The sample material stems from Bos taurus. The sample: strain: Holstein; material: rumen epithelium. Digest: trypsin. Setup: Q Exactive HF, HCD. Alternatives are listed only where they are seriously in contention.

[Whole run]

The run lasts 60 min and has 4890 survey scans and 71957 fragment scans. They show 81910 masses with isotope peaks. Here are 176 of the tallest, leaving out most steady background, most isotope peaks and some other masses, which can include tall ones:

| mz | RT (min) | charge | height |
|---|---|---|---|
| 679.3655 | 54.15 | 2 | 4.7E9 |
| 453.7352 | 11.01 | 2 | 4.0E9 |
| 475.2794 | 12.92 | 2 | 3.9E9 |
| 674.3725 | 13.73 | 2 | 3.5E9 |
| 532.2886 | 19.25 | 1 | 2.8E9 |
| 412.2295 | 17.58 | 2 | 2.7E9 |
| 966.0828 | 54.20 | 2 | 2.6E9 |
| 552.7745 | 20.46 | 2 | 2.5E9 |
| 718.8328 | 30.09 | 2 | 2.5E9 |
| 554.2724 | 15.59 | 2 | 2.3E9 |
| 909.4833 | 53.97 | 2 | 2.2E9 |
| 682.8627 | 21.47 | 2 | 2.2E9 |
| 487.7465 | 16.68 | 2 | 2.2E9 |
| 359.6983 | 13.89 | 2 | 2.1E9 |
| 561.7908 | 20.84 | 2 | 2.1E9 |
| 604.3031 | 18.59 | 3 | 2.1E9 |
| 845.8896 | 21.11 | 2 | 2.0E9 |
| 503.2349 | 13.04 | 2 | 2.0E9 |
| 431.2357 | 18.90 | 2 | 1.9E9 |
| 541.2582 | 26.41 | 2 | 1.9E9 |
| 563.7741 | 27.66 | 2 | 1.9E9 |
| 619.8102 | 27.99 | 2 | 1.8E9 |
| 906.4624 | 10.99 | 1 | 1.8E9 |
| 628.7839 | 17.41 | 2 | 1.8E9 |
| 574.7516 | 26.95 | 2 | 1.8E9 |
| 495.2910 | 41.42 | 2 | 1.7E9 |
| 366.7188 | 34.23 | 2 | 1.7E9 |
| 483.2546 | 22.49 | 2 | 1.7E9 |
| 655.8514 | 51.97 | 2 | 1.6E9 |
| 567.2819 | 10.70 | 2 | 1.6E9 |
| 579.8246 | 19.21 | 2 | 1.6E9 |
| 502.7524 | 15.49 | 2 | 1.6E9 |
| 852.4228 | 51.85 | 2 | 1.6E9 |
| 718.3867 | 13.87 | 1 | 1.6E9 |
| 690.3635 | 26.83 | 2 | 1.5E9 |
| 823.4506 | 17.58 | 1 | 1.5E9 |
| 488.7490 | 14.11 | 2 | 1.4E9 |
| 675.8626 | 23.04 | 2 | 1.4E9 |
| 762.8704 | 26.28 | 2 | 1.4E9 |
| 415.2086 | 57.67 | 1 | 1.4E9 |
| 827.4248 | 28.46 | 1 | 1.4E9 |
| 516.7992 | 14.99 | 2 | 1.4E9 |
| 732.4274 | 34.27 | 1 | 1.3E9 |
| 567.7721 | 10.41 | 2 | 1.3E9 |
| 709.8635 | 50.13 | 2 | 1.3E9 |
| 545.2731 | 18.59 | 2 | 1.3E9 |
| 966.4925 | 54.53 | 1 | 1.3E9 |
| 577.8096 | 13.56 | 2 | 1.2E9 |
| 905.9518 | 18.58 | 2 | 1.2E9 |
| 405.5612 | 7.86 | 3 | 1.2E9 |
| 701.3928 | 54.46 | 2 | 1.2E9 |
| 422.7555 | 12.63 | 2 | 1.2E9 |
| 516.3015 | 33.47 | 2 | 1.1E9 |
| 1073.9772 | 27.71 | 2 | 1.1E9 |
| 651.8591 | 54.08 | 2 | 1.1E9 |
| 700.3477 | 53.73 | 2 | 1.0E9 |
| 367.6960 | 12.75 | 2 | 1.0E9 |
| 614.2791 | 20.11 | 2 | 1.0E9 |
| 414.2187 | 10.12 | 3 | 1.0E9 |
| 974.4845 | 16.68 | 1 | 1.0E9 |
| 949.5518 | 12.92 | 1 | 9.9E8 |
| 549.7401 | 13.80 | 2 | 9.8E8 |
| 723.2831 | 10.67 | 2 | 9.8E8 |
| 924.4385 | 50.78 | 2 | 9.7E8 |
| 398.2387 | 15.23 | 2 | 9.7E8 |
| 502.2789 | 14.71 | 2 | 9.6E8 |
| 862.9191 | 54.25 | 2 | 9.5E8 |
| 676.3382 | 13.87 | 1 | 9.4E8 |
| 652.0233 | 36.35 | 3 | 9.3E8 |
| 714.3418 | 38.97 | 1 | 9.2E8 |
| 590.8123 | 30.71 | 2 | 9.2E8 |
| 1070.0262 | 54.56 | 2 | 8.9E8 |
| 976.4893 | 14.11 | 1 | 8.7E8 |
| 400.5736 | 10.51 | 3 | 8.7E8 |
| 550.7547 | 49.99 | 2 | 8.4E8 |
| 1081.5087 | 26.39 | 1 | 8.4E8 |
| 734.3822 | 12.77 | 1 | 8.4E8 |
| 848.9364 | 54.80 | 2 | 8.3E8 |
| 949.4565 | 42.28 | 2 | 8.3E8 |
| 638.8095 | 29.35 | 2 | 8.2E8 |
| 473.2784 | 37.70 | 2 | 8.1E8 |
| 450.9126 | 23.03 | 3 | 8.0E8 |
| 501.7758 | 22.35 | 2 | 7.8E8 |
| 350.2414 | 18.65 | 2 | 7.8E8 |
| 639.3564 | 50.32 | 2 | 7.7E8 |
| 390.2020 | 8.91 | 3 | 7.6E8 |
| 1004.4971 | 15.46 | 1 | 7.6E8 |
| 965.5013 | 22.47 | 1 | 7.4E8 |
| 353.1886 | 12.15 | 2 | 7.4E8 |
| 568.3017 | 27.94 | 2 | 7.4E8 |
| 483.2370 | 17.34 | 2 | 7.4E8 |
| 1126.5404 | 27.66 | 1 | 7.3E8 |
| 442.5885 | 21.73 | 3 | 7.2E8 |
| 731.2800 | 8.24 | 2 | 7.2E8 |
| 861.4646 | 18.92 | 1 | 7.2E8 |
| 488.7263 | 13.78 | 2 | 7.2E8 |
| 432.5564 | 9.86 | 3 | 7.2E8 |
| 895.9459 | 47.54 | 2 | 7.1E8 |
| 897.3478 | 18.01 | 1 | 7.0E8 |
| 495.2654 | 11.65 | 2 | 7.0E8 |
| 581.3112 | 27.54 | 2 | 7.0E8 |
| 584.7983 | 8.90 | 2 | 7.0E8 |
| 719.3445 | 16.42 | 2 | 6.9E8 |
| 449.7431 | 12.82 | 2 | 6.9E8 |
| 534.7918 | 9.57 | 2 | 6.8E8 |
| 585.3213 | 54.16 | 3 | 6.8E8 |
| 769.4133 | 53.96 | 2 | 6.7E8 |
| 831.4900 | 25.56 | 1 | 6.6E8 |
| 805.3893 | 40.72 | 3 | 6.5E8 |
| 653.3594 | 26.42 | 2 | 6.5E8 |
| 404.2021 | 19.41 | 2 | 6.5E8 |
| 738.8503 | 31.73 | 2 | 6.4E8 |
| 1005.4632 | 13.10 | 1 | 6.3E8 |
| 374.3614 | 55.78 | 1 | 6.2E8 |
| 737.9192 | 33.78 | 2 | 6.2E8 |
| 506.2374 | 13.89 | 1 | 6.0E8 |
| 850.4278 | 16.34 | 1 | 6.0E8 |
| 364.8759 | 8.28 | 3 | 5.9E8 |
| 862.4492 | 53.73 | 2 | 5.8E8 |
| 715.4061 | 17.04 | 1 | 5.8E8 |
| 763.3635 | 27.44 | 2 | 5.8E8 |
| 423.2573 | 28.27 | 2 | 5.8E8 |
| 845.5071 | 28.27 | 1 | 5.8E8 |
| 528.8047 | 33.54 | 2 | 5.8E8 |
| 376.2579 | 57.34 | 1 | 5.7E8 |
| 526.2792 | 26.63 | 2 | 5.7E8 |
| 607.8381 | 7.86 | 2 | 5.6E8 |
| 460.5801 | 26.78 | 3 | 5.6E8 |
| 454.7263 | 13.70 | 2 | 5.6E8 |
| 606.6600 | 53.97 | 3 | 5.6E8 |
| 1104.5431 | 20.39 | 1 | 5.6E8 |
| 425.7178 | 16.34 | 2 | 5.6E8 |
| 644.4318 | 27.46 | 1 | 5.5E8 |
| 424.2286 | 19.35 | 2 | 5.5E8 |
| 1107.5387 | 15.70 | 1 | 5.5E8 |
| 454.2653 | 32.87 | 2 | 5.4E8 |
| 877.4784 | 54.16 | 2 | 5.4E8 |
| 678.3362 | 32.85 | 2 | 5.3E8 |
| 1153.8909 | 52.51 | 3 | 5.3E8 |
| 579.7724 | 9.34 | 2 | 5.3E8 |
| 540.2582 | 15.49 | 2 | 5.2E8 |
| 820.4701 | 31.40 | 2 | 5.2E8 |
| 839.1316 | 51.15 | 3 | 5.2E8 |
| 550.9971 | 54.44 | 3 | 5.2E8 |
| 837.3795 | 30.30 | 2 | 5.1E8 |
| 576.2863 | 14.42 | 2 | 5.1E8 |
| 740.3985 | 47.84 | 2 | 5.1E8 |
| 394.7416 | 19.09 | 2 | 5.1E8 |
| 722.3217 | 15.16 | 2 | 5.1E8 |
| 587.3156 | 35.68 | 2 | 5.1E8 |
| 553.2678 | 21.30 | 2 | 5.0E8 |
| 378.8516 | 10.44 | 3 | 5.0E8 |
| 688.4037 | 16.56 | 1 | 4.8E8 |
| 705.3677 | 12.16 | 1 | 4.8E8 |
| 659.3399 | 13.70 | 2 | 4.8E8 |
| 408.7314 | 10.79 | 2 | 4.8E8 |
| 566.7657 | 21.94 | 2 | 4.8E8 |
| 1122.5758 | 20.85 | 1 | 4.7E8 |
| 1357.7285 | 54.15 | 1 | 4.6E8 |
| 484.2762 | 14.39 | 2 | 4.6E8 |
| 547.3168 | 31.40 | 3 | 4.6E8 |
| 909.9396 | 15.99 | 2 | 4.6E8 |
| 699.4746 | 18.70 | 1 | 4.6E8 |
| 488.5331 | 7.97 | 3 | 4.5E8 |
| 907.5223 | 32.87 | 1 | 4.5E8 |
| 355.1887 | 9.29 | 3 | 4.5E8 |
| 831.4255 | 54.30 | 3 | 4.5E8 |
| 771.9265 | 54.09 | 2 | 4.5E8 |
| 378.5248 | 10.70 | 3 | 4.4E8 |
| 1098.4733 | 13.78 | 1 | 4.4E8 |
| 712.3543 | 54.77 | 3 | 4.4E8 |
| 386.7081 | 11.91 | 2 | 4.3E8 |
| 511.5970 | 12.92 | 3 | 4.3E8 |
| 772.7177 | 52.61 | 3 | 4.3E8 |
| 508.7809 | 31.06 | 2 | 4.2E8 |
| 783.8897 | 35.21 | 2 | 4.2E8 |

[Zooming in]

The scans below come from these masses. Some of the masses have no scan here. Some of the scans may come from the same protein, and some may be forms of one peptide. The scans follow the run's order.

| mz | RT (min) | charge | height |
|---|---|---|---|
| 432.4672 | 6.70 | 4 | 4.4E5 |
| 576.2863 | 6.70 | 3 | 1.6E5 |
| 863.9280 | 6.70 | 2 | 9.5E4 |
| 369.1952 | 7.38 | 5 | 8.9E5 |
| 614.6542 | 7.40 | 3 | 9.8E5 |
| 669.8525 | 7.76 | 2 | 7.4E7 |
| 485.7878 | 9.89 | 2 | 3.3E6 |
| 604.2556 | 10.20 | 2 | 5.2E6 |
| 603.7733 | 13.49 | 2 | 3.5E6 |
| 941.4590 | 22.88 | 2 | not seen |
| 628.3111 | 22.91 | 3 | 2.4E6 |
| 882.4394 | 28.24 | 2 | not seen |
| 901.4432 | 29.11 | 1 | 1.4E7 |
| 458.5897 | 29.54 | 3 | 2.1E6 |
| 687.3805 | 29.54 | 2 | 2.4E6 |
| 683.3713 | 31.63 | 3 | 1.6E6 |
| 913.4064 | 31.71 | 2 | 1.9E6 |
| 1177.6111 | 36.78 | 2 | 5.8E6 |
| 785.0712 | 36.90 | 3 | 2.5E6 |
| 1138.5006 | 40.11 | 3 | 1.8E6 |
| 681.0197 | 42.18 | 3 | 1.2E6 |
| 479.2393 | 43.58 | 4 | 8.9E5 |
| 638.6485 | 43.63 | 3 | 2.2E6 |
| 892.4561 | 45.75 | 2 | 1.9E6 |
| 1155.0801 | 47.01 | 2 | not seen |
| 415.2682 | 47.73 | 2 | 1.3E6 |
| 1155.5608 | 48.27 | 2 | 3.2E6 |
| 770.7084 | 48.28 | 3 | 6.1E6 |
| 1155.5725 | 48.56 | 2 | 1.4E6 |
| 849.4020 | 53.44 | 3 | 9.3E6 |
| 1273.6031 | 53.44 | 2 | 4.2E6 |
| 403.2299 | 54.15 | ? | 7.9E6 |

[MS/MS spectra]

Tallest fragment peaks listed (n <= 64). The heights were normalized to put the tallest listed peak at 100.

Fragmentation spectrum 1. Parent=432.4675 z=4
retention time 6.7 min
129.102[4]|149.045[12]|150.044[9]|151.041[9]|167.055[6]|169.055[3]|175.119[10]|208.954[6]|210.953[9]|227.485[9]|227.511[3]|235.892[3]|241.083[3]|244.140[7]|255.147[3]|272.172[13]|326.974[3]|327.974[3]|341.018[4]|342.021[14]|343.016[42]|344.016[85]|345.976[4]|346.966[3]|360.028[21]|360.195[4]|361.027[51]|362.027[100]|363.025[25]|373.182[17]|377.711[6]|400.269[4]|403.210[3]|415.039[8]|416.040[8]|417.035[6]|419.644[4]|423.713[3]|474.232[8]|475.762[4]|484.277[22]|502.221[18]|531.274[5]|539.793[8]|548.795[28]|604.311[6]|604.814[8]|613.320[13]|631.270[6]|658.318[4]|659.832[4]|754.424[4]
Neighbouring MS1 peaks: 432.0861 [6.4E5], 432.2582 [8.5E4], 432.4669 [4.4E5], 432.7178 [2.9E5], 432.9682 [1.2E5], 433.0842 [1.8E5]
Top hit: RSEEEEGRPQEKPR
Confidence in the match: 99%
Protein: KIAA0513 (KIAA0513, A0A3Q1MHA5)
Peak annotations:
* 175.12 = y1
* 272.17 = y2
* 400.27 = y3
* 754.42 = y6
* 377.71 = y6^2
* 484.28 = y8^2
* 548.80 = y9^2
* 613.32 = y10^2
* 244.14 = b2
* 373.18 = b3
* 502.22 = b4
* 631.27 = b5
* 255.15 = y2-17
* 475.76 = y8-17^2
* 539.79 = y9-18^2
* 604.31 = y10-18^2
* 604.81 = y10-17^2
* 474.23 = a4

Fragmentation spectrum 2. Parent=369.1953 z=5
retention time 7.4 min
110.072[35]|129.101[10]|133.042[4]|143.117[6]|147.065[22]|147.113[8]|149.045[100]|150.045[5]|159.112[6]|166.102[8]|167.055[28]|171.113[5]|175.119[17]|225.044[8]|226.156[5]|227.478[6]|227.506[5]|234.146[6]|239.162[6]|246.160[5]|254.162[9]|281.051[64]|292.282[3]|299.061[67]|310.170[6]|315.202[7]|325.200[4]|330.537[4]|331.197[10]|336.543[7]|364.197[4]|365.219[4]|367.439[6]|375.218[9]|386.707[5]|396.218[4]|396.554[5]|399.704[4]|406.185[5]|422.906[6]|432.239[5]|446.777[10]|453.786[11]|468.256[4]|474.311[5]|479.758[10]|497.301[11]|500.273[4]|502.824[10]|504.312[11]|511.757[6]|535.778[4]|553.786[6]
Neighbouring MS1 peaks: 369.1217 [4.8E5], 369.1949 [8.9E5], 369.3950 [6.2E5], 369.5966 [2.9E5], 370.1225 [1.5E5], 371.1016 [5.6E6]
Top hit: KKHEEAIHAVAC(+57.02)HPSK
Confidence in the match: 90%
Protein: a variant or close relative of Striatin-3 (STRN3, A5D7H2)
Peak annotations:
* 147.11 = y1
* 234.15 = y2
* 331.20 = y3
* 166.10 = y3^2
* 468.26 = y4
* 399.70 = y7^2
* 129.10 = b2^2
* 110.07 = imm(H)
* 133.04 = imm(C(cam))

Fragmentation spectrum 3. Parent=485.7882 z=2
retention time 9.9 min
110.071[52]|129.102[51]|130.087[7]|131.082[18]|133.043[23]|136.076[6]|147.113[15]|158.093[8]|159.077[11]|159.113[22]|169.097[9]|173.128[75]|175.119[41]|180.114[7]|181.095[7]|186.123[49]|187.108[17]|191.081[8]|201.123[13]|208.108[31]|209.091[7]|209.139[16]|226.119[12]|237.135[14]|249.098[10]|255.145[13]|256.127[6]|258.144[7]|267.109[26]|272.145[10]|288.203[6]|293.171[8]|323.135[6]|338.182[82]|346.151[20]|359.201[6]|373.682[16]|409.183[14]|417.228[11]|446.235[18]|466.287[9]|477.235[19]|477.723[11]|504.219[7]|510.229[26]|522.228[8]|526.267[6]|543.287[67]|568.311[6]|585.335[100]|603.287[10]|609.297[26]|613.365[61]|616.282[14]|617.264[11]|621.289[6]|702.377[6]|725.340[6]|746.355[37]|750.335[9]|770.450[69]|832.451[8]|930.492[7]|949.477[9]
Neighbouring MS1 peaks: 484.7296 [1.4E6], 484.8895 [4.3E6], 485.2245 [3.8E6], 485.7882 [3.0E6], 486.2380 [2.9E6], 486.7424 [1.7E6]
Top hit: TVGKPALER
Confidence in the match: 95%
Protein: Dipeptidyl peptidase 3 (DPP3, A0AAA9T7D8)
Peak annotations:
* 175.12 = y1
* 585.34 = y5
* 293.17 = y5^2
* 770.45 = y7
* 201.12 = b2
* 258.14 = b3
* 158.09 = y1-17
* 568.31 = y5-17
* 173.13 = a2
Looks chimeric with: EHPASVEC(+57.02)PSSPR, charge 3, m/z 484.89; its peaks: b2 267.11, y3 359.20, y4 446.24, b5 522.23, y5 543.29

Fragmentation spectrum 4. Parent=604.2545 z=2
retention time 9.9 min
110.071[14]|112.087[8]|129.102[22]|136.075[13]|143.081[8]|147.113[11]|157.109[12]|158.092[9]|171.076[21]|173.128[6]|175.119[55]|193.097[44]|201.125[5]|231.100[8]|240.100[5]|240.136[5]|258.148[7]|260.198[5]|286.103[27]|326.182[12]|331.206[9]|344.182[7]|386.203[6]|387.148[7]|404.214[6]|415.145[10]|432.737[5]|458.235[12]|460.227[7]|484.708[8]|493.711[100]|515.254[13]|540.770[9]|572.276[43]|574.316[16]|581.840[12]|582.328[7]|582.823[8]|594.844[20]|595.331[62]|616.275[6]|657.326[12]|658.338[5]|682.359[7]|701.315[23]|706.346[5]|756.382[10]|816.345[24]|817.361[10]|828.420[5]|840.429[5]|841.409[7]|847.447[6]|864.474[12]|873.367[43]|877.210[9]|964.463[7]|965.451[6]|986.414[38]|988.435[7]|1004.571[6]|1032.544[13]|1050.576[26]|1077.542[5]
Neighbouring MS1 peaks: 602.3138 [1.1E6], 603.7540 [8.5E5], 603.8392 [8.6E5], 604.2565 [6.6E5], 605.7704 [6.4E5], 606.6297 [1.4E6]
Top hit: not identified

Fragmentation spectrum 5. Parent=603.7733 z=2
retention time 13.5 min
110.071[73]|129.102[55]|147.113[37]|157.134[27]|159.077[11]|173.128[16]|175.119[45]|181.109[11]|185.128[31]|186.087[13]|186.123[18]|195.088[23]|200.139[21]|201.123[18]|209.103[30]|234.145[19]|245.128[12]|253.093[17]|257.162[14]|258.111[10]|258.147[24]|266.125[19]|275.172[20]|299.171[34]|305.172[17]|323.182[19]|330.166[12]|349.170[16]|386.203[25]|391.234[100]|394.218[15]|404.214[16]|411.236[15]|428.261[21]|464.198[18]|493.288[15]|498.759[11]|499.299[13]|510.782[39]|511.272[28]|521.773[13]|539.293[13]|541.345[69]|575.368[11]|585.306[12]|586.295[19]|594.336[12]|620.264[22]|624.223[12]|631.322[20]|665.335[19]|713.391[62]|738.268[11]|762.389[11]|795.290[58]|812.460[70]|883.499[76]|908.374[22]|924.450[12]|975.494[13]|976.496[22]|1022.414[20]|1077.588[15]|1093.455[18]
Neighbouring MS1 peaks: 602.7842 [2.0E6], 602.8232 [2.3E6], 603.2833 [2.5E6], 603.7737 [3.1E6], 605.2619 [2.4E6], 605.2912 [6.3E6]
Top hit: IANLGNC(+57.02)N(+0.98)DSK
Confidence in the match: 98%
Protein: Protein S100-A14 (S100A14, Q3MHP3)
Peak annotations:
* 147.11 = y1
* 234.15 = y2
* 349.17 = y3
* 464.20 = y4
* 624.22 = y5
* 738.27 = y6
* 795.29 = y7
* 908.37 = y8
* 1022.41 = y9
* 1093.46 = y10
* 185.13 = b2
* 299.17 = b3
* 129.10 = y1-18
* 157.13 = a2

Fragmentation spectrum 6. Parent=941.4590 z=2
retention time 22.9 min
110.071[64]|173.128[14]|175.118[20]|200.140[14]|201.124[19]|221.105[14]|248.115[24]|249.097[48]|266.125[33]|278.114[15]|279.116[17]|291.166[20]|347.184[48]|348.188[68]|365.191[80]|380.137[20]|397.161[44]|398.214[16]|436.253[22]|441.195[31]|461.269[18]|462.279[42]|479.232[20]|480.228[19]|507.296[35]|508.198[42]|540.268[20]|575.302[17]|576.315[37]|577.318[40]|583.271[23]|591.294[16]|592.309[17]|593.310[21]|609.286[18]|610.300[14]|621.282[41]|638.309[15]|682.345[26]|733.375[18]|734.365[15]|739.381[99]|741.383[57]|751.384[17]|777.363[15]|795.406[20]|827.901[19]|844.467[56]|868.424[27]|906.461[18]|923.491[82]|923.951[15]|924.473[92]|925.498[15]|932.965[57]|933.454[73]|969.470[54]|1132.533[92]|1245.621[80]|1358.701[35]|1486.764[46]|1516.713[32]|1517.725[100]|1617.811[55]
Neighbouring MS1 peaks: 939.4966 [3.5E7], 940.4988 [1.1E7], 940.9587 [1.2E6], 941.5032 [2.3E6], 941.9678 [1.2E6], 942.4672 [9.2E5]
Top hit: (-17.03)-QHM(+15.99)QLLYTEPGATHTR
Confidence in the match: 90%
Protein: Collagen type XVIII alpha 1 chain (COL18A1, F1N6W9)
Peak annotations:
* 175.12 = y1
* 739.38 = y7
* 868.42 = y8
* 969.47 = y9
* 1132.53 = y10
* 1245.62 = y11
* 1358.70 = y12
* 1486.76 = y13
* 249.10 = b2
* 221.11 = a2
* 110.07 = imm(H)

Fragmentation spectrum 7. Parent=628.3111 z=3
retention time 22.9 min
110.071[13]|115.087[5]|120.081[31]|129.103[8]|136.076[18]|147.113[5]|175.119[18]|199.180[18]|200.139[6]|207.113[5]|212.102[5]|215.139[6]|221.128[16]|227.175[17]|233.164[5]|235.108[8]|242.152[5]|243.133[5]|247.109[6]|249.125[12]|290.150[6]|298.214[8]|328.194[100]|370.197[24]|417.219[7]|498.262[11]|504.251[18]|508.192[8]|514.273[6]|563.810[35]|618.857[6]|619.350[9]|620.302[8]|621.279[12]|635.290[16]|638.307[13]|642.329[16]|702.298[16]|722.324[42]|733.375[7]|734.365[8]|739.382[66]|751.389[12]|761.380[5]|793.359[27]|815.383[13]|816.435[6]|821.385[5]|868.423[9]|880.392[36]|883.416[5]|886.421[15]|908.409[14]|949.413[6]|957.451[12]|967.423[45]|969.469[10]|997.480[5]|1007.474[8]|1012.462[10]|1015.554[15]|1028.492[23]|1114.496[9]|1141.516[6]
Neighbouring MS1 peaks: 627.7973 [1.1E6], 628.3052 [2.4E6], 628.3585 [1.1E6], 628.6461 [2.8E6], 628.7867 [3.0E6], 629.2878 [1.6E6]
Against scan 6, this peptide measures about 1.01 Da heavier. Shared peaks include scan 6's y1, y7, y8 and y9.
Top hit: QHMQLLYTEPGATHTR
Confidence in the match: 99%
Protein: Collagen type XVIII alpha 1 chain (COL18A1, F1N6W9)
Peak annotations:
* 175.12 = y1
* 207.11 = y3^2
* 514.27 = y4
* 642.33 = y6
* 739.38 = y7
* 370.20 = y7^2
* 868.42 = y8
* 969.47 = y9
* 638.31 = b5
* 751.39 = b6
* 249.13 = y4-17^2
* 508.19 = b4-17
* 620.30 = b5-18
* 621.28 = b5-17
* 733.38 = b6-18
* 734.37 = b6-17
* 997.48 = b8-18
* 110.07 = imm(H)
* 136.08 = imm(Y)
Looks chimeric with: AAFSSASMSGGAGR, charge 2, m/z 628.79; its peaks: b3 290.15, y5 417.22, y6 504.25, y7 635.29, y8 722.32, y9 793.36, y10 880.39, y11 967.42, y12 1114.50

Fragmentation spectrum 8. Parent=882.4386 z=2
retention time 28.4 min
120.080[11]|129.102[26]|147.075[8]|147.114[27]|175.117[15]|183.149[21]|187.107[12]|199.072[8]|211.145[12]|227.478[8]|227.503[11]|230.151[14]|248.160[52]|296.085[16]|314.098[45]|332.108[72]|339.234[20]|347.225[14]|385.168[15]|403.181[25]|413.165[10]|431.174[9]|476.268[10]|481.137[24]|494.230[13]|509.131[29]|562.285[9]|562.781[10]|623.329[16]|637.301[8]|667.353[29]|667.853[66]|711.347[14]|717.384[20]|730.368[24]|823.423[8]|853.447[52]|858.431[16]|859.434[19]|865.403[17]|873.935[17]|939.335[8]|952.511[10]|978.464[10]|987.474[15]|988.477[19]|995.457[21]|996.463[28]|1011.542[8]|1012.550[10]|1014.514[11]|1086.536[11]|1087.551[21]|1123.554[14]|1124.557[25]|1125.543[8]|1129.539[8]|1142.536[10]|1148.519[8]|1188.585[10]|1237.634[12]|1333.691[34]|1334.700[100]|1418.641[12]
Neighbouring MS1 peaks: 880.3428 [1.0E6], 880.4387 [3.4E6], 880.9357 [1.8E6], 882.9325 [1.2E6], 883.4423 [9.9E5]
Top hit: ESDVPLKNEEFEVTK
Confidence in the match: 99%
Protein: Myeloid-derived growth factor (MYDGF, P62248)
Peak annotations:
* 147.11 = y1
* 248.16 = y2
* 347.23 = y3
* 476.27 = y4
* 623.33 = y5
* 995.46 = y8
* 1123.55 = y9
* 562.29 = y9^2
* 1333.69 = y11
* 667.35 = y11^2
* 332.11 = b3
* 431.17 = b4
* 129.10 = y1-18
* 230.15 = y2-18
* 199.07 = b2-18
* 314.10 = b3-18
* 413.17 = b4-18
* 403.18 = a4
* 873.94 = prec-17^2
* 339.23 = PLK internal
* 120.08 = imm(F)

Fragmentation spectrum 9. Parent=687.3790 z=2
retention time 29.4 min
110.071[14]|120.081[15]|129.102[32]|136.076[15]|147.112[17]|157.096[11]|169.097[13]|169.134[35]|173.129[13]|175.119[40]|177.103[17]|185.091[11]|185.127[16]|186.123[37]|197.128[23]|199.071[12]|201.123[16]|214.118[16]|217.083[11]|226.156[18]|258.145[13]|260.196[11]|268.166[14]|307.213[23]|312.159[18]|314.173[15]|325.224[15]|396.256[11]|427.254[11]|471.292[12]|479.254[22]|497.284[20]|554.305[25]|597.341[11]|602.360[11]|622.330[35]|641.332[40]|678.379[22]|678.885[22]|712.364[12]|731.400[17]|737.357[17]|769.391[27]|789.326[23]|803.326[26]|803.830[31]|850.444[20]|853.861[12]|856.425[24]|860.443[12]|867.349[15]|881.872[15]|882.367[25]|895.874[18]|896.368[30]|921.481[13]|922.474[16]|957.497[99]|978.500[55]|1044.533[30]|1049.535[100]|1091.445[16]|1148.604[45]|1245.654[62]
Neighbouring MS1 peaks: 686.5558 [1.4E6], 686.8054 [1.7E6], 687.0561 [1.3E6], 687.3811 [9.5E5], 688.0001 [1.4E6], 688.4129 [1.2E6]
Top hit: KPVAGALDVSFNR
Confidence in the match: 99%
Protein: COP9 signalosome complex subunit 8 (COPS8, A0AAA9TH35)
Peak annotations:
* 175.12 = y1
* 622.33 = y5
* 737.36 = y6
* 850.44 = y7
* 921.48 = y8
* 978.50 = y9
* 1049.54 = y10
* 1148.60 = y11
* 1245.65 = y12
* 226.16 = b2
* 325.22 = b3
* 396.26 = b4
* 307.21 = b3-18
* 678.38 = prec-18^2
* 268.17 = PVA internal
* 120.08 = imm(F)
* 678.89 = prec-18^2 isotope

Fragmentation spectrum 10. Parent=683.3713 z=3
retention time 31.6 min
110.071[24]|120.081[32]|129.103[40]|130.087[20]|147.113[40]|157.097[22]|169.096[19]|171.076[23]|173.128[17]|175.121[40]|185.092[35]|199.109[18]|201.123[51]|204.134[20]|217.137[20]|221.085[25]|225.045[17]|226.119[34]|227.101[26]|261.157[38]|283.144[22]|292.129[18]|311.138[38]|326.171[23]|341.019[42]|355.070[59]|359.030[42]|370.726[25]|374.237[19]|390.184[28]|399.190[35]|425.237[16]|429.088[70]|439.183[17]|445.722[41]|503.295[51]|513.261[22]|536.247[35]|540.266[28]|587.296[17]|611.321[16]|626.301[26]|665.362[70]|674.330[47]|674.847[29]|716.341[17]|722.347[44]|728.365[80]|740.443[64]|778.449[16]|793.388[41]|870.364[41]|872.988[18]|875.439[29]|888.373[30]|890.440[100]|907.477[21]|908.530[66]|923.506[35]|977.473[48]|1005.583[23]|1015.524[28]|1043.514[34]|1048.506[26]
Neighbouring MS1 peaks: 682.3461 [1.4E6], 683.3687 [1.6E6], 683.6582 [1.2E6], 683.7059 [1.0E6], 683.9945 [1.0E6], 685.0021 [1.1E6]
Top hit: TTTWQRPTAPPAPQVLQR
Confidence in the match: 90%
Protein: HECT-type E3 ubiquitin transferase (HECW2, F1N645)
Peak annotations:
* 175.12 = y1
* 740.44 = y6
* 370.73 = y6^2
* 908.53 = y8
* 1005.58 = y9
* 503.30 = y9^2
* 872.99 = y15^2
* 923.51 = y16^2
* 1043.51 = b9
* 185.09 = b2-18
* 513.26 = b9-18^2
* 1015.52 = a9

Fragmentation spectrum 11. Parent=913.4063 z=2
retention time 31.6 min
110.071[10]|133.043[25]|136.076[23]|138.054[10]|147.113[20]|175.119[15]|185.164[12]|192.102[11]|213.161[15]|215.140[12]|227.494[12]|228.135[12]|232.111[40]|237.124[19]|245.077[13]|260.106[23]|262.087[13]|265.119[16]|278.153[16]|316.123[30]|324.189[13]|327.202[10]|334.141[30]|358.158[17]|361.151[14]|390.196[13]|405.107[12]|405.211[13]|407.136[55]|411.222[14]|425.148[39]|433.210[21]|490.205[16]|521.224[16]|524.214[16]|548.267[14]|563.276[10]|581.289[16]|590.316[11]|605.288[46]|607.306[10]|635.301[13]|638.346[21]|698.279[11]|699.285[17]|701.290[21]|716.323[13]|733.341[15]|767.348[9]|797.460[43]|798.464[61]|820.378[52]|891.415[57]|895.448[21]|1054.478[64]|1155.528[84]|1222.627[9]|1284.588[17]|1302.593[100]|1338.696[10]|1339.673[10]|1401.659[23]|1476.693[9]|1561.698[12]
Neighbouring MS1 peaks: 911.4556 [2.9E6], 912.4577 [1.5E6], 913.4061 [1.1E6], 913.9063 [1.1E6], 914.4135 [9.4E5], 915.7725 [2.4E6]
Top hit: YTC(+57.02)VFTYASQGGTNEK
Confidence in the match: 99%
Protein: Myeloid-derived growth factor (MYDGF, P62248)
Peak annotations:
* 147.11 = y1
* 390.20 = y3
* 548.27 = y5
* 605.29 = y6
* 733.34 = y7
* 820.38 = y8
* 891.42 = y9
* 1054.48 = y10
* 1155.53 = y11
* 1302.59 = y12
* 1401.66 = y13
* 1561.70 = y14
* 265.12 = b2
* 425.15 = b3
* 524.21 = b4
* 716.32 = y7-17
* 1284.59 = y12-18
* 407.14 = b3-18
* 237.12 = a2
* 232.11 = C(+57.02)V-28 internal
* 260.11 = C(+57.02)V internal
* 262.09 = TC(+57.02) internal
* 361.15 = TC(+57.02)V internal
* 133.04 = imm(C(cam))
* 136.08 = imm(Y)

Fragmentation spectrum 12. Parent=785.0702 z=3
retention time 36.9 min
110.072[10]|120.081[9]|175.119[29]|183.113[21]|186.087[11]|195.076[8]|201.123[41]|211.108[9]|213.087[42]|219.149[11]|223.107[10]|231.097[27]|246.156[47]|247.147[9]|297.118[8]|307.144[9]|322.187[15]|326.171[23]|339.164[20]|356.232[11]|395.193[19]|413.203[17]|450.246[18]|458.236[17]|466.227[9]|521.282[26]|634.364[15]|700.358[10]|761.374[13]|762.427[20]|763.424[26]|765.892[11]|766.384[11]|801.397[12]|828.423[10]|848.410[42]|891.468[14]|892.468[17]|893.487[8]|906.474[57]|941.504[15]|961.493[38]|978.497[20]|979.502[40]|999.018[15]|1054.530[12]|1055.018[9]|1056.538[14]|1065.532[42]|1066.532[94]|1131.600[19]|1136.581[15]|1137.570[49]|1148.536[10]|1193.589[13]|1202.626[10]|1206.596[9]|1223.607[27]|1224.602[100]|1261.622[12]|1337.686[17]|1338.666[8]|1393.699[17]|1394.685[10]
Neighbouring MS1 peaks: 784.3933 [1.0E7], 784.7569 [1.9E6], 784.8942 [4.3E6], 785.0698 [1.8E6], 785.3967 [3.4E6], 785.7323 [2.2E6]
Top hit: EVQGQPLAHSLHDLQLEPDAR
Confidence in the match: 99%
Protein: Collagen type XVIII alpha 1 chain (COL18A1, F1N6W9)
Peak annotations:
* 175.12 = y1
* 246.16 = y2
* 458.24 = y4
* 700.36 = y6
* 828.42 = y7
* 941.50 = y8
* 1056.54 = y9
* 1193.59 = y10
* 1393.70 = y12
* 765.89 = y13^2
* 801.40 = y14^2
* 906.47 = y16^2
* 999.02 = y18^2
* 1054.53 = b19^2
* 961.49 = y17-18^2
* 211.11 = b2-18
* 339.16 = b3-18
* 1394.69 = b13-18
* 201.12 = a2
* 110.07 = imm(H)
Looks chimeric with: ETISASSEQLAQFR, charge 2, m/z 783.89; its peaks: b2 231.10, y2 322.19, y3 450.25, y4 521.28, y5 634.36, y6 762.43, y7 891.47, y8 978.50, y9 1065.53, y11 1223.61

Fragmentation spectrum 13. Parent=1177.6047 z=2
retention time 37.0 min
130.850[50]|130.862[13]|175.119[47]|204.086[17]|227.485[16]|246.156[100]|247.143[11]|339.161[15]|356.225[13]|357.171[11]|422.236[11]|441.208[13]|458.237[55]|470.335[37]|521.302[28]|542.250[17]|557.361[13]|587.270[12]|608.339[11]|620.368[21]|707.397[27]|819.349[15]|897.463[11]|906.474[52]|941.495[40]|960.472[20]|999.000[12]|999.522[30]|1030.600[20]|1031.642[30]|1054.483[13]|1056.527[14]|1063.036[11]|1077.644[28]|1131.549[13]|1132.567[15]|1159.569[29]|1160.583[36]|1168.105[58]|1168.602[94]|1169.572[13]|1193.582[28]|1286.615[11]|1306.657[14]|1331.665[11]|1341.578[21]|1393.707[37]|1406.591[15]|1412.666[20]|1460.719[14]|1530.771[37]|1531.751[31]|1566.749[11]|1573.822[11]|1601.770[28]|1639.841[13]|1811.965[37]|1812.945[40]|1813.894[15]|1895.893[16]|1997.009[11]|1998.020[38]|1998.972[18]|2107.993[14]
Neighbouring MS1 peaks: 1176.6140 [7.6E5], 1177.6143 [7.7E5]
Top hit: EVQGQPLAHSLHDLQLEPDAR as its M+1 isotope
Confidence in the match: 99%
Protein: Collagen type XVIII alpha 1 chain (COL18A1, F1N6W9)
Peak annotations:
* 175.12 = y1
* 246.16 = y2
* 458.24 = y4
* 587.27 = y5
* 941.50 = y8
* 1056.53 = y9
* 1193.58 = y10
* 1306.66 = y11
* 1393.71 = y12
* 1530.77 = y13
* 1601.77 = y14
* 1811.97 = y16
* 906.47 = y16^2
* 1997.01 = y18
* 999.00 = y18^2
* 1063.04 = y19^2
* 357.17 = b3
* 542.25 = b5
* 960.47 = b9
* 1160.58 = b11
* 1412.67 = b13
* 2107.99 = b19
* 441.21 = y4-17
* 897.46 = y16-18^2
* 339.16 = b3-18
* 1168.11 = prec-18^2
* 1168.60 = prec-17^2
* 1998.02 = y18 isotope

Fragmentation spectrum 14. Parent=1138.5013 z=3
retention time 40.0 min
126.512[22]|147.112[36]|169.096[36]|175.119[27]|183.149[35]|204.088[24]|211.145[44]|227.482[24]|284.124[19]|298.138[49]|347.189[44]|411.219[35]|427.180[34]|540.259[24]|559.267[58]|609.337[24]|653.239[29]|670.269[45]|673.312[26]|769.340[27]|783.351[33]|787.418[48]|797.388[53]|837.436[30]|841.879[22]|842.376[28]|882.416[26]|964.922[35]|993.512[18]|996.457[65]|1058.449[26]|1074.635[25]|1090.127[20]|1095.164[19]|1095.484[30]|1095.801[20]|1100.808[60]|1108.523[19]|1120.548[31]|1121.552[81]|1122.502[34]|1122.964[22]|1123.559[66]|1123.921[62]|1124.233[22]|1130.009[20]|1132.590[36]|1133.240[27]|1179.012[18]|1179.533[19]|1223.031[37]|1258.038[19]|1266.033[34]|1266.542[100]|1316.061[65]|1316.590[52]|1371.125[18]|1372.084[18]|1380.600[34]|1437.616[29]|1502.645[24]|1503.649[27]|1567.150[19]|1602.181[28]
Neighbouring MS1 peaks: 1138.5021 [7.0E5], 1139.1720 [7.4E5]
Top hit: IPAEENEVSSLEADMDC(+57.02)QN(+0.98)QRPPENPDAEK
Confidence in the match: 60%
Alternative assignments: IPAEENEVSSLEADMDC(+57.02)Q(+0.98)NQRPPENPDAEK (15%); IPAEENEVSSLEADMDC(+57.02)QNQ(+0.98)RPPENPDAEK (15%)
These differ only in where the modification sits.
Protein: Heat shock protein 105 kDa (HSPH1, Q0IIM3)
Peak annotations (best match):
* 147.11 = y1
* 347.19 = y3
* 559.27 = y5
* 673.31 = y6
* 996.46 = y9
* 842.38 = y14^2
* 1058.45 = y18^2
* 1122.96 = y19^2
* 1223.03 = y21^2
* 1266.54 = y22^2
* 1316.06 = y23^2
* 1380.60 = y24^2
* 1437.62 = y25^2
* 1602.18 = y28^2
* 1100.81 = y29^3
* 211.15 = b2
* 411.22 = b4
* 540.26 = b5
* 783.35 = b7
* 882.42 = b8
* 1258.04 = b22^2
* 1372.08 = y24-17^2
* 183.15 = a2
* 284.12 = PDA internal
* 298.14 = PAE internal
* 427.18 = PAEE internal
* 670.27 = PAEENE internal

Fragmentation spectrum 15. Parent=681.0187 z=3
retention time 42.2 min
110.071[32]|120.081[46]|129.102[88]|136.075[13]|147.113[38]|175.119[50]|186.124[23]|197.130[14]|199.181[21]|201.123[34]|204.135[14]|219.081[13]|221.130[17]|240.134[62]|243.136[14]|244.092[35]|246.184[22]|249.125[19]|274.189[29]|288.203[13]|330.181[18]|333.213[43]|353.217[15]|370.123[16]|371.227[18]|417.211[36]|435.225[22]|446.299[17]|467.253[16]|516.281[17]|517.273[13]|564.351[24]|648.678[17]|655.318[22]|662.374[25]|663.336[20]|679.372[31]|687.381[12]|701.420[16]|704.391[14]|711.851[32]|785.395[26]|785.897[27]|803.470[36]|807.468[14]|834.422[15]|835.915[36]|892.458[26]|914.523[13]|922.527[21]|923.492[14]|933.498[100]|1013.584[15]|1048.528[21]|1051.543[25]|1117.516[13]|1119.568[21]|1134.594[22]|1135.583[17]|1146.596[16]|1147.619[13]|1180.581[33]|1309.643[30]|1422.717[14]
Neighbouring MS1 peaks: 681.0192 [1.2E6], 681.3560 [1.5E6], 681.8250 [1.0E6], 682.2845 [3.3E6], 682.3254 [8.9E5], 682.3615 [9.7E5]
Top hit: EKLTFLEEEDKDLYIR
Confidence in the match: 99%
Protein: Dipeptidyl peptidase 3 (DPP3, A0AAA9T7D8)
Peak annotations:
* 175.12 = y1
* 288.20 = y2
* 564.35 = y4
* 679.37 = y5
* 807.47 = y6
* 1051.54 = y8
* 1180.58 = y9
* 1309.64 = y10
* 655.32 = y10^2
* 1422.72 = y11
* 711.85 = y11^2
* 785.40 = y12^2
* 835.92 = y13^2
* 892.46 = y14^2
* 371.23 = b3
* 1119.57 = b9
* 517.27 = y8-18^2
* 240.13 = b2-18
* 353.22 = b3-18
* 120.08 = imm(F)
* 136.08 = imm(Y)
* 785.90 = y12^2 isotope

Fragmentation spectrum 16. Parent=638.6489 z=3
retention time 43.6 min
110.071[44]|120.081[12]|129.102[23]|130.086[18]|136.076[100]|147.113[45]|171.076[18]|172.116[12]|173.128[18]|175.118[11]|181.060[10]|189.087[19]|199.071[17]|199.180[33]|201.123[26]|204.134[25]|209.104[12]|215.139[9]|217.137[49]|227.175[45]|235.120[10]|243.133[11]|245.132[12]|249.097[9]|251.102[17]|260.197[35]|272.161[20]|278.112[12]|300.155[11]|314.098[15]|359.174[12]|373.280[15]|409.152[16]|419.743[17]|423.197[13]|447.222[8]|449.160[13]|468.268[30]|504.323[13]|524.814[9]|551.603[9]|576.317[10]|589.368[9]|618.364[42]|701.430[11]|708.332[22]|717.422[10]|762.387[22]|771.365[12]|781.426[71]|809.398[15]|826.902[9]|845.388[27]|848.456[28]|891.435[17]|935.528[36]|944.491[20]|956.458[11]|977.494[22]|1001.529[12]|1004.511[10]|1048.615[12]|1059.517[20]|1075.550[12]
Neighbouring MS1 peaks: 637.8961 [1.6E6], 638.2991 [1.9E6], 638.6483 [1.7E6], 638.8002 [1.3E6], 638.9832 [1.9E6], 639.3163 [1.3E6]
Top hit: MIQHALDFIHNFNEGK
Confidence in the match: 99%
Protein: Aspartoacylase (ASPA, P46446)
Peak annotations:
* 147.11 = y1
* 204.13 = y2
* 447.22 = y4
* 708.33 = y6
* 845.39 = y7
* 423.20 = y7^2
* 245.13 = b2
* 809.40 = b7
* 956.46 = b8
* 129.10 = y1-18
* 130.09 = y1-17
* 826.90 = y14-17^2
* 217.14 = a2
* 300.16 = ALD internal
* 110.07 = imm(H)
* 120.08 = imm(F)
Looks chimeric with: ESDYYNMLLK, charge 2, m/z 638.30; its peaks: y2 260.20, y3 373.28, y4 504.32, y5 618.36, y6 781.43, y7 944.49, y8 1059.52

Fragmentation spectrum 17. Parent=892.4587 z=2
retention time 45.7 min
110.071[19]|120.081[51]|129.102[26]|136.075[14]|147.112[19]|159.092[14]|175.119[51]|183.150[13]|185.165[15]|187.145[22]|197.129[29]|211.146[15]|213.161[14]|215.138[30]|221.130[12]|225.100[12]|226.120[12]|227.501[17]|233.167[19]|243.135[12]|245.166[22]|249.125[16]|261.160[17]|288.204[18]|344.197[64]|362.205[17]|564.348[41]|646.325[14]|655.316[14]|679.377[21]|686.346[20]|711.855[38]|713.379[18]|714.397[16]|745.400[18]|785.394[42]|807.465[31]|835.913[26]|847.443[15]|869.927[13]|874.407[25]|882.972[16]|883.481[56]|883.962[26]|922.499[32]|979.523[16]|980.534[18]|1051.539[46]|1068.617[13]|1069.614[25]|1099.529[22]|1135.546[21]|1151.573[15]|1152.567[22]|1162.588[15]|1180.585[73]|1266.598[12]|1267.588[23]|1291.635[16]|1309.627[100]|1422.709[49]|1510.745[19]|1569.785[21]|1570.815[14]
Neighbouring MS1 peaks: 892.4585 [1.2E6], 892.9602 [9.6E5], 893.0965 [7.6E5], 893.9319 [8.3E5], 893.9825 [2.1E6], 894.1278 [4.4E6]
Relative to scan 15, the neutral mass is about 257.13 Da lighter. The peaks in common include scan 15's y8, y9, y10, y10^2, y11, y11^2, y12^2 and y13^2.
Top hit: LTFLEEEDKDLYIR
Confidence in the match: 99%
Protein: Dipeptidyl peptidase 3 (DPP3, A0AAA9T7D8)
Peak annotations:
* 175.12 = y1
* 288.20 = y2
* 564.35 = y4
* 679.38 = y5
* 807.47 = y6
* 922.50 = y7
* 1051.54 = y8
* 1180.59 = y9
* 1309.63 = y10
* 655.32 = y10^2
* 1422.71 = y11
* 711.86 = y11^2
* 1569.79 = y12
* 785.39 = y12^2
* 835.91 = y13^2
* 215.14 = b2
* 362.21 = b3
* 1162.59 = y9-18
* 197.13 = b2-18
* 344.20 = b3-18
* 187.15 = a2
* 221.13 = TF-28 internal
* 233.17 = FL-28 internal
* 243.14 = LE internal
* 249.13 = TF internal
* 261.16 = FL internal
* 120.08 = imm(F)
* 136.08 = imm(Y)

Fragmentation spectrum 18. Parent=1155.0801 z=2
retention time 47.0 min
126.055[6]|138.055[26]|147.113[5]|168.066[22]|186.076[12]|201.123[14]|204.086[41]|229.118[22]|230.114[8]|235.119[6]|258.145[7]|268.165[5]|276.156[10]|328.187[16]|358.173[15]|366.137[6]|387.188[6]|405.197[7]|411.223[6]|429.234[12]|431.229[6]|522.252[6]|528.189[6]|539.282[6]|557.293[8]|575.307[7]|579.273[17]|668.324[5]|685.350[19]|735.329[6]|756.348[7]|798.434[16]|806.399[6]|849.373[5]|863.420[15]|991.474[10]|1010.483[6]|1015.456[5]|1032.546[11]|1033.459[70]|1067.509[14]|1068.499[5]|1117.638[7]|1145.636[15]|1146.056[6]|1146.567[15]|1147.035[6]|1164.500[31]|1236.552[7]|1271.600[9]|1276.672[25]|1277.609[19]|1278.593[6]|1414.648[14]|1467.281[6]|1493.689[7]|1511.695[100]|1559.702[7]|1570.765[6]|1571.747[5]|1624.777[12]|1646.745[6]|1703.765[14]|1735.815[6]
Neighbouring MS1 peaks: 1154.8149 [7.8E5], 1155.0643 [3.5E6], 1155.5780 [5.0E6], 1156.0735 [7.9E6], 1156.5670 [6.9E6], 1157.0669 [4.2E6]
Top hit: DLVTQQLPHLMPSNC(+57.02)GLEEK
Confidence in the match: 90%
Protein: Protein S100-A14 (S100A14, Q3MHP3)
Peak annotations:
* 147.11 = y1
* 276.16 = y2
* 405.20 = y3
* 575.31 = y5
* 735.33 = y6
* 849.37 = y7
* 1033.46 = y9
* 1164.50 = y10
* 1414.65 = y12
* 1511.70 = y13
* 756.35 = y13^2
* 1624.78 = y14
* 991.47 = y17^2
* 229.12 = b2
* 328.19 = b3
* 429.23 = b4
* 557.29 = b5
* 685.35 = b6
* 798.43 = b7
* 1032.55 = b9
* 1145.64 = b10
* 1276.67 = b11
* 258.15 = y2-18
* 387.19 = y3-18
* 1015.46 = y9-18
* 1493.69 = y13-18
* 1735.82 = y15-17
* 411.22 = b4-18
* 539.28 = b5-18
* 668.32 = b6-17
* 201.12 = a2
* 1117.64 = a10
* 1146.06 = prec-18^2
* 230.11 = TQ internal
* 235.12 = PH internal
* 358.17 = TQQ internal
* 1146.57 = prec-18^2 isotope

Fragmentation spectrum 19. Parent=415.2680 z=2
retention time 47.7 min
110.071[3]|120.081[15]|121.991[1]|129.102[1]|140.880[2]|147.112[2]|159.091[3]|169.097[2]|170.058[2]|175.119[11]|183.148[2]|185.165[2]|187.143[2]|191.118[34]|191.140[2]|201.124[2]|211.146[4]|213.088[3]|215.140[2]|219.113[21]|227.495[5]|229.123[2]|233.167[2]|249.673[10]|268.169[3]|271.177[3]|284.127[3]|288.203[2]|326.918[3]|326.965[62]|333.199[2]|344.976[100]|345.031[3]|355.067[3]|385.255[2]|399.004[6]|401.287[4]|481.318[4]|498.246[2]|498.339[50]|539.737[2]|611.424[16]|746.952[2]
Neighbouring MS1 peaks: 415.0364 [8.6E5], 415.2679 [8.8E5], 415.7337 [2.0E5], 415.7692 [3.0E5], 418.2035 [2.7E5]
Top hit: AFLPLIR
Confidence in the match: 99%
Protein: D-beta-hydroxybutyrate dehydrogenase, mitochondrial (BDH1, Q02337)
Peak annotations:
* 175.12 = y1
* 288.20 = y2
* 401.29 = y3
* 498.34 = y4
* 249.67 = y4^2
* 611.42 = y5
* 219.11 = b2
* 271.18 = y2-17
* 191.12 = a2
* 183.15 = LP-28 internal
* 211.15 = LP internal
* 120.08 = imm(F)

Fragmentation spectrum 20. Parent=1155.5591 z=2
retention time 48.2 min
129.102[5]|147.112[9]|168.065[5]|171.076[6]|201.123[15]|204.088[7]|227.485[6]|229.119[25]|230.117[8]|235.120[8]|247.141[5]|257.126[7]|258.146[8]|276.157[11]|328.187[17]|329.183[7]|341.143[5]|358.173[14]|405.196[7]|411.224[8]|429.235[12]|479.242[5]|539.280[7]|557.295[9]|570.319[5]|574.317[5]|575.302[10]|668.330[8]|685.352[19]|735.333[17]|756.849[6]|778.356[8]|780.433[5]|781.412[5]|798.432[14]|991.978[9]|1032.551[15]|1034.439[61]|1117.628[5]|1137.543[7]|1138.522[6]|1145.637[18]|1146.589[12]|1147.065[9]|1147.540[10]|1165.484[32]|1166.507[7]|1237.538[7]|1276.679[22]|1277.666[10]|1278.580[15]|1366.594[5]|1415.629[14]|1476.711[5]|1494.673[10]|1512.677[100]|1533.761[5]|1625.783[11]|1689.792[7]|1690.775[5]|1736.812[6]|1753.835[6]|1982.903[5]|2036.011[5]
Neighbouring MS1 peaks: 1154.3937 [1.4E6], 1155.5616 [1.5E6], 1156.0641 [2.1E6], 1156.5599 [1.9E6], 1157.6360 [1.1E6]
Compared with scan 18, the neutral mass is about 0.96 Da heavier. The peaks in common include that scan's b9, b10, b11, y1, y2, y3, y5 and y6. Moved by the same mass: scan 18's y9 to 1034.44, y12 to 1415.63, y13 to 1512.68.
Top hit: DLVTQQLPHLMPSN(+0.98)C(+57.02)GLEEK
Confidence in the match: 95%
Protein: Protein S100-A14 (S100A14, Q3MHP3)
Peak annotations:
* 147.11 = y1
* 276.16 = y2
* 405.20 = y3
* 575.30 = y5
* 735.33 = y6
* 1034.44 = y9
* 1165.48 = y10
* 1278.58 = y11
* 1415.63 = y12
* 1512.68 = y13
* 756.85 = y13^2
* 1625.78 = y14
* 1753.84 = y15
* 1982.90 = y17
* 991.98 = y17^2
* 229.12 = b2
* 328.19 = b3
* 429.24 = b4
* 557.30 = b5
* 685.35 = b6
* 798.43 = b7
* 1032.55 = b9
* 1145.64 = b10
* 1276.68 = b11
* 129.10 = y1-18
* 258.15 = y2-18
* 1494.67 = y13-18
* 1736.81 = y15-17
* 411.22 = b4-18
* 539.28 = b5-18
* 668.33 = b6-17
* 780.43 = b7-18
* 781.41 = b7-17
* 201.12 = a2
* 1147.07 = prec-17^2
* 235.12 = PH internal
* 257.13 = QQ internal
* 329.18 = VTQ internal
* 358.17 = TQQ internal
* 479.24 = PHLM internal

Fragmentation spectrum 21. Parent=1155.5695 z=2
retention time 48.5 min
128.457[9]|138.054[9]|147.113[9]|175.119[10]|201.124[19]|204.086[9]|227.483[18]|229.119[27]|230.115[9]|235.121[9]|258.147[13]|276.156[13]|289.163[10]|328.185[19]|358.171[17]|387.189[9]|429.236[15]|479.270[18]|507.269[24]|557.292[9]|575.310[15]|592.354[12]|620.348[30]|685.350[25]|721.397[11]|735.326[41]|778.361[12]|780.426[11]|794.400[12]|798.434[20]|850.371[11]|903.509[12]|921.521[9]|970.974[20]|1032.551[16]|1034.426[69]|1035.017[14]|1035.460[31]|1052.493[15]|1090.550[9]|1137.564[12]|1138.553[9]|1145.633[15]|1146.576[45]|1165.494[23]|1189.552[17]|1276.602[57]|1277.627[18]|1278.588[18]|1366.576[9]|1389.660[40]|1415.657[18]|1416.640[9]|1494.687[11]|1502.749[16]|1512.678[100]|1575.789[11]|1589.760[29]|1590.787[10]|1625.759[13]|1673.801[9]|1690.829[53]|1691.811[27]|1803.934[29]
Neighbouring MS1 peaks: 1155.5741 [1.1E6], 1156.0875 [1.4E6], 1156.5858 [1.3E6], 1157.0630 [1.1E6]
Same precursor as scan 20 and at about the same time. Recurring here: scan 20's y5, y6, y9, y10, y11, y12, y13 and y14.
Top hit: DLVTQQLPHLMPSN(+0.98)C(+57.02)GLEEK
Confidence in the match: 90%
Protein: Protein S100-A14 (S100A14, Q3MHP3)
Peak annotations:
* 147.11 = y1
* 276.16 = y2
* 575.31 = y5
* 735.33 = y6
* 850.37 = y7
* 1034.43 = y9
* 1165.49 = y10
* 1278.59 = y11
* 1415.66 = y12
* 1512.68 = y13
* 1625.76 = y14
* 229.12 = b2
* 328.19 = b3
* 429.24 = b4
* 557.29 = b5
* 685.35 = b6
* 798.43 = b7
* 1032.55 = b9
* 1145.63 = b10
* 1575.79 = b14
* 258.15 = y2-18
* 387.19 = y3-18
* 1494.69 = y13-18
* 780.43 = b7-18
* 201.12 = a2
* 1146.58 = prec-18^2
* 230.12 = TQ internal
* 235.12 = PH internal
* 358.17 = TQQ internal

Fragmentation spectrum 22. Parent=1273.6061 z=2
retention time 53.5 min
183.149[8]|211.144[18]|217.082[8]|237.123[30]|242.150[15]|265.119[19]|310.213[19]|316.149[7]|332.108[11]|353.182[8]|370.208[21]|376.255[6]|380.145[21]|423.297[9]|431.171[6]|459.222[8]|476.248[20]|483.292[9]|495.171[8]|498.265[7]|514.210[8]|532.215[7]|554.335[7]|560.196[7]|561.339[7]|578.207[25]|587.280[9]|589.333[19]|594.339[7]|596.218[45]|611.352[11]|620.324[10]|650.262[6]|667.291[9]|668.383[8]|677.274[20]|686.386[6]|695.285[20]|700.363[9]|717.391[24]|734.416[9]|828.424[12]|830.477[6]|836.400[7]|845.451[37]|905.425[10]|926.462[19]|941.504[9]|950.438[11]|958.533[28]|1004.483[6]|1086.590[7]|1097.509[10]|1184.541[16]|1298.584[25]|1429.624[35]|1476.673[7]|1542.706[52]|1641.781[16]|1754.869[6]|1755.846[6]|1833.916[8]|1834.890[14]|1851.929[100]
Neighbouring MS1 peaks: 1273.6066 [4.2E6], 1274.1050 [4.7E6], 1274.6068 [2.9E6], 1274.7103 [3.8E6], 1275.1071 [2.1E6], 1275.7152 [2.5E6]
Top hit: TYDTDVPLVLMNSFNTDEDTKK
Confidence in the match: 99%
Protein: UTP--glucose-1-phosphate uridylyltransferase (UGP2, Q07130)
Peak annotations:
* 376.26 = y3
* 620.32 = y5
* 836.40 = y7
* 950.44 = y8
* 1097.51 = y9
* 1184.54 = y10
* 1298.58 = y11
* 1429.62 = y12
* 1542.71 = y13
* 1641.78 = y14
* 1754.87 = y15
* 1851.93 = y16
* 926.46 = y16^2
* 265.12 = b2
* 380.15 = b3
* 596.22 = b5
* 695.29 = b6
* 905.43 = b8
* 1004.48 = b9
* 1833.92 = y16-18
* 1834.89 = y16-17
* 578.21 = b5-18
* 677.27 = b6-18
* 237.12 = a2
* 667.29 = a6
* 183.15 = PL-28 internal
* 211.14 = PL internal
* 217.08 = DT internal
* 310.21 = VPL internal
* 316.15 = TDV internal
* 332.11 = DTD internal
* 423.30 = PLVL internal
* 495.17 = YDTD internal
* 554.34 = PLVLM internal
* 668.38 = PLVLMN internal

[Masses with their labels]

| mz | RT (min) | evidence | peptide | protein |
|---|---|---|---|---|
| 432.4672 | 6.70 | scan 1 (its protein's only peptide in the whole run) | RSEEEEGRPQEKPR | KIAA0513 (A0A3Q1MHA5) (rests on one peptide) |
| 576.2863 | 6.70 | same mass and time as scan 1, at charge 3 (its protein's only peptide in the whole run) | RSEEEEGRPQEKPR | KIAA0513 (A0A3Q1MHA5) (rests on one peptide) |
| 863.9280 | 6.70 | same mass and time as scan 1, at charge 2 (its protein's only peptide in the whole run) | RSEEEEGRPQEKPR | KIAA0513 (A0A3Q1MHA5) (rests on one peptide) |
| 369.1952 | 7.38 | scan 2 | KKHEEAIHAVAC(+57.02)HPSK | a variant or close relative of STRN3 |
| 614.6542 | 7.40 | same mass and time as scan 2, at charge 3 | KKHEEAIHAVAC(+57.02)HPSK | a variant or close relative of STRN3 |
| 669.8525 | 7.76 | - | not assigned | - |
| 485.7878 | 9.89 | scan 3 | TVGKPALER | DPP3 |
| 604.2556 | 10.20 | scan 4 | not assigned | - |
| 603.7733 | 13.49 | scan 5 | IANLGNC(+57.02)N(+0.98)DSK | S100A14 |
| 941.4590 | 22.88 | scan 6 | (-17.03)-QHM(+15.99)QLLYTEPGATHTR | COL18A1 |
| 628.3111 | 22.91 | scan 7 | QHMQLLYTEPGATHTR | COL18A1 |
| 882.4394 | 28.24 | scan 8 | ESDVPLKNEEFEVTK | MYDGF |
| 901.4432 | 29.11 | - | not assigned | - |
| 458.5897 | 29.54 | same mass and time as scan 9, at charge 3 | KPVAGALDVSFNR | COPS8 |
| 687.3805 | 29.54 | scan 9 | KPVAGALDVSFNR | COPS8 |
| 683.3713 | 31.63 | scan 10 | TTTWQRPTAPPAPQVLQR | HECW2 |
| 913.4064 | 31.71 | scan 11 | YTC(+57.02)VFTYASQGGTNEK | MYDGF |
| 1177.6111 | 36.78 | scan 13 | EVQGQPLAHSLHDLQLEPDAR as its M+1 isotope | COL18A1 |
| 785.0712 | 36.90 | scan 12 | EVQGQPLAHSLHDLQLEPDAR | COL18A1 |
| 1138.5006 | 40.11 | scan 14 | IPAEENEVSSLEADMDC(+57.02)QN(+0.98)QRPPENPDAEK (site uncertain) | HSPH1 |
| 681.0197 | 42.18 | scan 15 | EKLTFLEEEDKDLYIR | DPP3 |
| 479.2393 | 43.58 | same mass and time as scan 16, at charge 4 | MIQHALDFIHNFNEGK | ASPA |
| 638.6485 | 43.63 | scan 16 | MIQHALDFIHNFNEGK | ASPA |
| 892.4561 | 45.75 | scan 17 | LTFLEEEDKDLYIR | DPP3 |
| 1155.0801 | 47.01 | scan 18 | DLVTQQLPHLMPSNC(+57.02)GLEEK | S100A14 |
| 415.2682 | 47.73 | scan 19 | AFLPLIR | BDH1 |
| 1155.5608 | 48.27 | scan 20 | DLVTQQLPHLMPSN(+0.98)C(+57.02)GLEEK | S100A14 |
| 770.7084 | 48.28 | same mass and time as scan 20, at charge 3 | DLVTQQLPHLMPSN(+0.98)C(+57.02)GLEEK | S100A14 |
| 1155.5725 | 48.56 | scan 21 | DLVTQQLPHLMPSN(+0.98)C(+57.02)GLEEK | S100A14 |
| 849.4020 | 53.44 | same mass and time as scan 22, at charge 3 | TYDTDVPLVLMNSFNTDEDTKK | UGP2 |
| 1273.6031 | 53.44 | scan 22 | TYDTDVPLVLMNSFNTDEDTKK | UGP2 |
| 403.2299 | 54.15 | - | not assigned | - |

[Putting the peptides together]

- Scans 3, 15 and 17: 3 peptides of Dipeptidyl peptidase 3 (DPP3, A0AAA9T7D8). These scans cover residues 442-457 and 632-640 of its 750 residues.
- Scans 5, 18, 20 and 21: 2 peptides of Protein S100-A14 (S100A14, Q3MHP3). These scans cover residues 48-78 of its 104 residues.
- Scans 6, 7, 12 and 13: 2 peptides of Collagen type XVIII alpha 1 chain (COL18A1, F1N6W9). These scans cover residues 566-581 and 615-635 of its 1761 residues.
- Scans 8 and 11: 2 peptides of Myeloid-derived growth factor (MYDGF, P62248). These scans cover residues 62-77 and 132-146 of its 174 residues.